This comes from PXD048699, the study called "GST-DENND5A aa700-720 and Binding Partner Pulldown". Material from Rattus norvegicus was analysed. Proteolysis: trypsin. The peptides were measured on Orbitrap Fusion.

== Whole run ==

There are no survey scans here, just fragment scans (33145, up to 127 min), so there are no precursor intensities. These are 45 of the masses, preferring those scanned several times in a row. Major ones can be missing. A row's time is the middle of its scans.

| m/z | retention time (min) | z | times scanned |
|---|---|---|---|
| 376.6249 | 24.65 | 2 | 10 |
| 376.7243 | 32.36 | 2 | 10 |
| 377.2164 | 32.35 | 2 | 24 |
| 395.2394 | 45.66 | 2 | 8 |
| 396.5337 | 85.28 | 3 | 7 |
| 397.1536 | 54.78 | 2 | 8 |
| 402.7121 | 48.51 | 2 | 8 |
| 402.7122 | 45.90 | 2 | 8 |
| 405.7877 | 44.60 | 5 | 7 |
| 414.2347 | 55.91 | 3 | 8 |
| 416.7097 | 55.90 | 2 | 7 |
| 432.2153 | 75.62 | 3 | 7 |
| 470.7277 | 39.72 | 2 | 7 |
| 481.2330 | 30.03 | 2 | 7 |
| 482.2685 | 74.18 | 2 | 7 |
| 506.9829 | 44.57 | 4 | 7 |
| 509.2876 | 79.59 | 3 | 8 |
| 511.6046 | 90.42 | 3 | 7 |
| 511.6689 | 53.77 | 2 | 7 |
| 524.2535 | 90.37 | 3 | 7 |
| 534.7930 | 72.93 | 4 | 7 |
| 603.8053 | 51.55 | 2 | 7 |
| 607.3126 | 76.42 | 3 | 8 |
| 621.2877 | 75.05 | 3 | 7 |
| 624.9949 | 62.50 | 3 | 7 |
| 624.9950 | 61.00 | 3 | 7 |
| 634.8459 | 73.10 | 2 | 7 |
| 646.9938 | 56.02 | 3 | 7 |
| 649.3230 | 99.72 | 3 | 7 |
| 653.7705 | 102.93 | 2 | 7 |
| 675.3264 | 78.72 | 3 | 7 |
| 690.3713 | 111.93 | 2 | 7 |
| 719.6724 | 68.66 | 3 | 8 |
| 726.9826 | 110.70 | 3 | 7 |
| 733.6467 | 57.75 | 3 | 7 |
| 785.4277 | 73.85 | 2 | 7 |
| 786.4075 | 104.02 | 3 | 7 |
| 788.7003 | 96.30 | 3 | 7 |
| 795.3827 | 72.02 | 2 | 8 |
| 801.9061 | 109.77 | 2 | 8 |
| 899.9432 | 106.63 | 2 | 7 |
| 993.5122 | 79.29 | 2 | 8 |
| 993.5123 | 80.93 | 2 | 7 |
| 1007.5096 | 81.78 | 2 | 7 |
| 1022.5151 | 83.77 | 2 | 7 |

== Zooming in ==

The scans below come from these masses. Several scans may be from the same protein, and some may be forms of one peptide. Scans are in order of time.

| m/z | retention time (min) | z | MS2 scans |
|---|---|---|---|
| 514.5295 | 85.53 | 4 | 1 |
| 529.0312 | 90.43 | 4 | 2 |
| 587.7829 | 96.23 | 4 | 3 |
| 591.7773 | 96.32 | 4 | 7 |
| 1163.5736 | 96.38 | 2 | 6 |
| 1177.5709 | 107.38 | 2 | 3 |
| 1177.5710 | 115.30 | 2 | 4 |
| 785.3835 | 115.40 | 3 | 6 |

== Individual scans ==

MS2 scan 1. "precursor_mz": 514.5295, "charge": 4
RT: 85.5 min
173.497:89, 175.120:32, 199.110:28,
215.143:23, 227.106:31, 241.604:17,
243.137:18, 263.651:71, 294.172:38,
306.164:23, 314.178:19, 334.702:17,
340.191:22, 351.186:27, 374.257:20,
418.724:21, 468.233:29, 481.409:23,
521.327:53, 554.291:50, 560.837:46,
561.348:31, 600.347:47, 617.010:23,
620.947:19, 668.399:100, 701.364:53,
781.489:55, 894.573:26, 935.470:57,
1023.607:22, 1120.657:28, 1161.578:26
Ion assignments:
- y1 +R, 175.120
- y3 +AK, 374.257
- y4 +F, 521.327
- y5 +F, 668.399
- y5++, 334.702
- y6 +L, 781.489
- y7 +L, 894.573
- y8 +E, 1023.607
- y9 +P, 1120.657
- y9++, 560.837
- b2 +RH, 294.172
- b4 +PY, 554.291
- b5 +F, 701.364
- b5++, 351.186
- b7 +YA, 935.470
- b7++, 468.233
- b9 +PE, 1161.578
- internal PE-CO, 199.110
- internal EL-CO, 215.143
- internal PE, 227.106
- internal EL, 243.137
- internal PEL, 340.191
- internal PELLF, 600.347
Possible identities:
1) RHPYFYAPELLFFAKR (secure)

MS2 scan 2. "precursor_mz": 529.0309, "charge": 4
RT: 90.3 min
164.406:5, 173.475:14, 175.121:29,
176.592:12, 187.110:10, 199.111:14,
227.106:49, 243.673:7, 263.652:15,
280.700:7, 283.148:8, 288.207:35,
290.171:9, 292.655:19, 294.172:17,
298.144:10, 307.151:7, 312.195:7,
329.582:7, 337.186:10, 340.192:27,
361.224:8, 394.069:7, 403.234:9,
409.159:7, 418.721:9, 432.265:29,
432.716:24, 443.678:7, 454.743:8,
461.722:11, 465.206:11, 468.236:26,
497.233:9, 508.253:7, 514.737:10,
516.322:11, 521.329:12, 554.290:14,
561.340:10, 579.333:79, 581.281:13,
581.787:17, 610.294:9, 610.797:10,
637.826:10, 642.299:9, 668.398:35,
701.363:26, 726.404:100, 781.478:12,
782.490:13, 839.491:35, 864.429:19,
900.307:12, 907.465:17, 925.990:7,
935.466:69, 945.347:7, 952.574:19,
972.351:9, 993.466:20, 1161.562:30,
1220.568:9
Relative to scan 1, the neutral mass is about 58.01 Da heavier. The peaks in common include scan 1's b2, b4, b5, b7, b7++, b9 and y1. Moved by the same mass: that scan's y3 to 432.265, y4 to 579.333, y5 to 726.404, y6 to 839.491, y7 to 952.574.
Ion assignments:
- y1 +R, 175.121
- y2 +K[+58.0055], 361.224
- y3 +A, 432.265
- y4 +F, 579.333
- y4++, 290.171
- y5 +F, 726.404
- y6 +L, 839.491
- y7 +L, 952.574
- b2 +RH, 294.172
- b4 +PY, 554.290
- b5 +F, 701.363
- b6 +Y, 864.429
- b6++, 432.716
- b7 +A, 935.466
- b7++, 468.236
- b9 +PE, 1161.562
- b9++, 581.281
- b10++ +L, 637.826
- b3-H2O++, 187.110
- b8-NH3++, 508.253
- a7, 907.465
- internal PE-CO, 199.111
- internal PE, 227.106
- internal APE, 298.144
- internal PEL, 340.192
- internal PYFYA, 642.299
- b9++ isotope, 581.787
Possible identities:
1) RHPYFYAPELLFFAK[+58.0055]R (favoured)

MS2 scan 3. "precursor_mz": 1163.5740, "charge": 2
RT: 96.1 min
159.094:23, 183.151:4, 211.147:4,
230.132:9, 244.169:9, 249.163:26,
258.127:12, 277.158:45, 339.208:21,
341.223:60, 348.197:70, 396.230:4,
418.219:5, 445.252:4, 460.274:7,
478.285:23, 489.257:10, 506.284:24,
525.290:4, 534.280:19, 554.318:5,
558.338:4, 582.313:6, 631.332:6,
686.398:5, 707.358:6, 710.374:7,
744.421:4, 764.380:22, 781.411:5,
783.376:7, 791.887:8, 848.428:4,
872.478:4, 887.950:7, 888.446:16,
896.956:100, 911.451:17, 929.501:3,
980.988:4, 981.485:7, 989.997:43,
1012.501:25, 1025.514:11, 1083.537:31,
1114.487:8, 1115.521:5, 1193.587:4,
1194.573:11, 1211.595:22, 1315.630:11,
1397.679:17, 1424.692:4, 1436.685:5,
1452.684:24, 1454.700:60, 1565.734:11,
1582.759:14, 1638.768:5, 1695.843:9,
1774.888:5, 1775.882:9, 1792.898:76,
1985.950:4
Ion assignments:
- y2 +PK, 244.169
- y3 +P, 341.223
- y4 +H, 478.285
- y7 +GGD, 707.358
- y8 +G, 764.380
- y9 +F, 911.451
- y10 +T, 1012.501
- y11 +A, 1083.537
- y12 +Q, 1211.595
- y13 +W, 1397.679
- y14 +G, 1454.700
- y15 +Q, 1582.759
- y15++, 791.887
- y16 +L, 1695.843
- y16++, 848.428
- y17 +P, 1792.898
- y17++, 896.956
- y18++ +W, 989.997
- y19++ +A, 1025.514
- b2 +YI, 277.158
- b3 +A, 348.197
- b4 +W, 534.280
- b5 +P, 631.332
- b6 +L, 744.421
- b7 +Q, 872.478
- b8 +G, 929.501
- b18, 1985.950
- y4-H2O, 460.274
- y12-H2O, 1193.587
- y12-NH3, 1194.573
- y14-H2O, 1436.685
- y15-NH3, 1565.734
- y15-NH3++, 783.376
- y17-H2O, 1774.888
- y17-NH3, 1775.882
- y17-H2O++, 887.950
- y17-NH3++, 888.446
- y18-H2O++, 980.988
- y18-NH3++, 981.485
- a2, 249.163
- a4, 506.284
- internal PL-CO, 183.151
- internal PL, 211.147
- internal AW-CO, 230.132
- internal AW, 258.127
- internal PLQ, 339.208
- internal PLQG, 396.230
- internal WPLQ, 525.290
- internal PLQGW, 582.313
- internal PLQGWQ, 710.374
- imm. W, 159.094
Possible identities:
1) YIAWPLQGWQATFGGGDHPPK (secure)
Protein: Glutathione S-transferase class-mu 26 kDa isozyme (P08515, Schistosoma japonicum)

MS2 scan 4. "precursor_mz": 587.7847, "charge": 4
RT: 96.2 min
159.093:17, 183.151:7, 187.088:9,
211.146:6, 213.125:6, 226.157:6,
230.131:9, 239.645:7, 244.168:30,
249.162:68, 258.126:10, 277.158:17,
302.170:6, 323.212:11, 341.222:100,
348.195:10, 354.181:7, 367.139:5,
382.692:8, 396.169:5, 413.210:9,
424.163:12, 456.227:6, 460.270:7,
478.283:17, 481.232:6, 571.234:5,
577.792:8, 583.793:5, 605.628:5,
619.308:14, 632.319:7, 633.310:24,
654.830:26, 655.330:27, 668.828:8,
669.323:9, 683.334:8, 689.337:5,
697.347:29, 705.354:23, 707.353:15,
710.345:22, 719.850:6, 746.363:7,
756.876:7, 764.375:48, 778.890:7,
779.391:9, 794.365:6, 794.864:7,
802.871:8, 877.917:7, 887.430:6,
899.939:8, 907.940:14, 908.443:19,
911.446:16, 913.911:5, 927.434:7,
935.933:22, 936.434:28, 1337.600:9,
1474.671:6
Ion assignments: no assignments
Possible identities: unknown

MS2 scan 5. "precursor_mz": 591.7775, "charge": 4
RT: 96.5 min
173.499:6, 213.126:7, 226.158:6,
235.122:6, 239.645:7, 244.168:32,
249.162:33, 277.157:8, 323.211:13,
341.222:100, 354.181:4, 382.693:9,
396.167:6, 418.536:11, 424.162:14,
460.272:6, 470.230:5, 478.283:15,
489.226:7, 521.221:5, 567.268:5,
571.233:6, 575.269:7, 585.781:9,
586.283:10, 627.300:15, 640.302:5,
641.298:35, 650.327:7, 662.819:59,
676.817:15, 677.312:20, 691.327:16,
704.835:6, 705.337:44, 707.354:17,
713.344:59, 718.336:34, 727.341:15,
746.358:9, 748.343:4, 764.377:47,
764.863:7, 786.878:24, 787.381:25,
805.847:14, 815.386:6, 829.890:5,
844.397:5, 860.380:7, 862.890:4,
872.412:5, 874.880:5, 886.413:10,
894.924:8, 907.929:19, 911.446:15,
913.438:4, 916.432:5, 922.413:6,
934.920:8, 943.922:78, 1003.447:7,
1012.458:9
Ion assignments: no assignments
Possible identities: no confident match

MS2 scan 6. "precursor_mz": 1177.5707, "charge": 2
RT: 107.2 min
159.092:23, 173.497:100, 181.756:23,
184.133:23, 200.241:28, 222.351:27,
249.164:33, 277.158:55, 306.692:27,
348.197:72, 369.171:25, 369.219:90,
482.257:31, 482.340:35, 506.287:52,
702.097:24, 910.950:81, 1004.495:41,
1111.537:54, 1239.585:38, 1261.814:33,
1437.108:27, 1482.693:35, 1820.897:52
Ion assignments: no assignments
Possible identities: unidentified

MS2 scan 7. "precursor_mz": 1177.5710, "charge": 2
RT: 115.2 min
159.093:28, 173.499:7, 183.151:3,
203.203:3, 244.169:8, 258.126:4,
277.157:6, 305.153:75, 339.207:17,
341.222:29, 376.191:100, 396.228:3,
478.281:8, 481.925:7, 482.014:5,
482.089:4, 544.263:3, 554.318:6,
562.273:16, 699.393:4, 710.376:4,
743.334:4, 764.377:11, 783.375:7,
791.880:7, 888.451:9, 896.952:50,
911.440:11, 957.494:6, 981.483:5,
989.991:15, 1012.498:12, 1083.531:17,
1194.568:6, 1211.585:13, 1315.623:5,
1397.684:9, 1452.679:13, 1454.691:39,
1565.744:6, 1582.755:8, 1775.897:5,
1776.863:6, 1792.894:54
Against scan 3, this peptide measures about 27.99 Da heavier. Shared peaks include that scan's y12, y13, y14, y15, y15++, y17, y17++ and y18++. Shifted by that mass: scan 3's b2 to 305.153, b3 to 376.191, b4 to 562.273, b8 to 957.494.
Ion assignments:
- y2 +PK, 244.169
- y3 +P, 341.222
- y4 +H, 478.281
- y8, 764.377
- y9 +F, 911.440
- y10 +T, 1012.498
- y11 +A, 1083.531
- y12 +Q, 1211.585
- y13 +W, 1397.684
- y14 +G, 1454.691
- y15 +Q, 1582.755
- y15++, 791.880
- y17 +PL, 1792.894
- y17++, 896.952
- y18++ +W, 989.991
- b2 +[+27.9949]-YI, 305.153
- b3 +A, 376.191
- b4 +W, 562.273
- b8, 957.494
- y12-NH3, 1194.568
- y15-NH3, 1565.744
- y15-NH3++, 783.375
- y18-NH3++, 981.483
- b4-H2O, 544.263
- a2, 277.157
- internal AW, 258.126
- internal PLQ, 339.207
- internal PLQG, 396.228
- imm. W, 159.093
Possible identities:
1) [+27.9949]-YIAWPLQGWQATFGGGDHPPK (probable)
Protein: Glutathione S-transferase class-mu 26 kDa isozyme (P08515, Schistosoma japonicum)

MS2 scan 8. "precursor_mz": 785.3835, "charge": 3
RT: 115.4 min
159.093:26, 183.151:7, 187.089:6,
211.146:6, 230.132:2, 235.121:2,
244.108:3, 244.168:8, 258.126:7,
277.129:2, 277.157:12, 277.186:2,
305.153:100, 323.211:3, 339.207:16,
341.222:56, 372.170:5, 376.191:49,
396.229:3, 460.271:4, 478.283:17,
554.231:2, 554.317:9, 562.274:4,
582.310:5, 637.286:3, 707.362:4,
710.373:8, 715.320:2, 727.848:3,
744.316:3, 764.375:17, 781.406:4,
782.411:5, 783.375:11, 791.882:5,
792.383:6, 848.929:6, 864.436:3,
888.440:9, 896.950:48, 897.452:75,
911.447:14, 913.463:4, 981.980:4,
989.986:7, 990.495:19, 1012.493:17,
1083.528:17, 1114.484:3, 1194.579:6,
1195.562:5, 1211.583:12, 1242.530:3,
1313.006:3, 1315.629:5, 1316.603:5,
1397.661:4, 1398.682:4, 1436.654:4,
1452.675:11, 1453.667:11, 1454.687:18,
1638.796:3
Same neutral mass as scan 7, in a different charge state and at about the same time. Shared peaks include scan 7's y10, y11, y12, y13, y14, y15++, y17++ and y18++.
Ion assignments:
- y2 +PK, 244.168
- y3 +P, 341.222
- y4 +H, 478.283
- y7 +GGD, 707.362
- y8 +G, 764.375
- y9 +F, 911.447
- y10 +T, 1012.493
- y11 +A, 1083.528
- y12 +Q, 1211.583
- y13 +W, 1397.661
- y14 +G, 1454.687
- y14++, 727.848
- y15++ +Q, 791.882
- y17++ +PL, 896.950
- y18++ +W, 989.986
- b2 +[+27.9949]-YI, 305.153
- b3 +A, 376.191
- b4 +W, 562.274
- y3-H2O, 323.211
- y4-H2O, 460.271
- y15-NH3++, 783.375
- y17-NH3++, 888.440
- a2, 277.157
- internal PL-CO, 183.151
- internal PL, 211.146
- internal AW-CO, 230.132
- internal HP, 235.121
- internal GW, 244.108
- internal AW, 258.126
- internal PLQ, 339.207
- internal QGW, 372.170
- internal PLQG, 396.229
- internal PLQGW, 582.310
- internal PLQGWQ, 710.373
- imm. W, 159.093
- y15++ isotope, 792.383
- y17++ isotope, 897.452
Possible identities:
1) [+27.9949]-YIAWPLQGWQATFGGGDHPPK (probable)
Protein: Glutathione S-transferase class-mu 26 kDa isozyme (P08515, Schistosoma japonicum)

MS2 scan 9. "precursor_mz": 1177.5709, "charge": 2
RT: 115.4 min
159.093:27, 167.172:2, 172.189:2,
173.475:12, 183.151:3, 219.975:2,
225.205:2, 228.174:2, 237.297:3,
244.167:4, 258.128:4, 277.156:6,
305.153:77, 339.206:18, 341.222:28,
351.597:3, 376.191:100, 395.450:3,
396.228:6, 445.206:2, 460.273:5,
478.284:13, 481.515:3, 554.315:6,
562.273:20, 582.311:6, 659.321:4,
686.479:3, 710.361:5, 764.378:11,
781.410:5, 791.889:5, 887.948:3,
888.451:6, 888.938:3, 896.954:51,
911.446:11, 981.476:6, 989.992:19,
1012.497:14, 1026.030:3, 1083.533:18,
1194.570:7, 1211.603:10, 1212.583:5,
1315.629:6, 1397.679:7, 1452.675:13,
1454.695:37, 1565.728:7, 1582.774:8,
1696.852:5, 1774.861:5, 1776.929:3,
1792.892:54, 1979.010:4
Same precursor as scan 7 and at about the same time. Shared peaks include that scan's y11, y12, y13, y14, y15++, y17, y17++ and y18++.
Ion assignments:
- y2 +PK, 244.167
- y3 +P, 341.222
- y4 +H, 478.284
- y8, 764.378
- y9 +F, 911.446
- y10 +T, 1012.497
- y11 +A, 1083.533
- y12 +Q, 1211.603
- y13 +W, 1397.679
- y14 +G, 1454.695
- y15++ +Q, 791.889
- y17 +PL, 1792.892
- y17++, 896.954
- y18++ +W, 989.992
- b2 +[+27.9949]-YI, 305.153
- b3 +A, 376.191
- b4 +W, 562.273
- b5 +P, 659.321
- y4-H2O, 460.273
- y12-NH3, 1194.570
- y15-NH3, 1565.728
- y17-H2O++, 887.948
- y18-NH3++, 981.476
- a2, 277.156
- internal AW, 258.128
- internal PLQ, 339.206
- internal PLQG, 396.228
- internal PLQGW, 582.311
- imm. W, 159.093
- y17-H2O++ isotope, 888.451
Possible identities:
1) [+27.9949]-YIAWPLQGWQATFGGGDHPPK (probable)
Protein: Glutathione S-transferase class-mu 26 kDa isozyme (P08515, Schistosoma japonicum)

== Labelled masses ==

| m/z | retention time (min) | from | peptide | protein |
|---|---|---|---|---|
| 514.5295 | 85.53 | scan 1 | RHPYFYAPELLFFAKR | - |
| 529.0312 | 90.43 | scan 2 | RHPYFYAPELLFFAK[+58.0055]R (uncertain) | - |
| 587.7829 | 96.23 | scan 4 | not assigned | - |
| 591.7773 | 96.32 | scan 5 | not assigned | - |
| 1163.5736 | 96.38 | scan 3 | YIAWPLQGWQATFGGGDHPPK | Glutathione S-transferase class-mu 26 kDa isozyme (P08515) |
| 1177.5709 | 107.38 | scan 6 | not assigned | - |
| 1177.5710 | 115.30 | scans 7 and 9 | [+27.9949]-YIAWPLQGWQATFGGGDHPPK | Glutathione S-transferase class-mu 26 kDa isozyme (P08515) |
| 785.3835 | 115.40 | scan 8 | [+27.9949]-YIAWPLQGWQATFGGGDHPPK | Glutathione S-transferase class-mu 26 kDa isozyme (P08515) |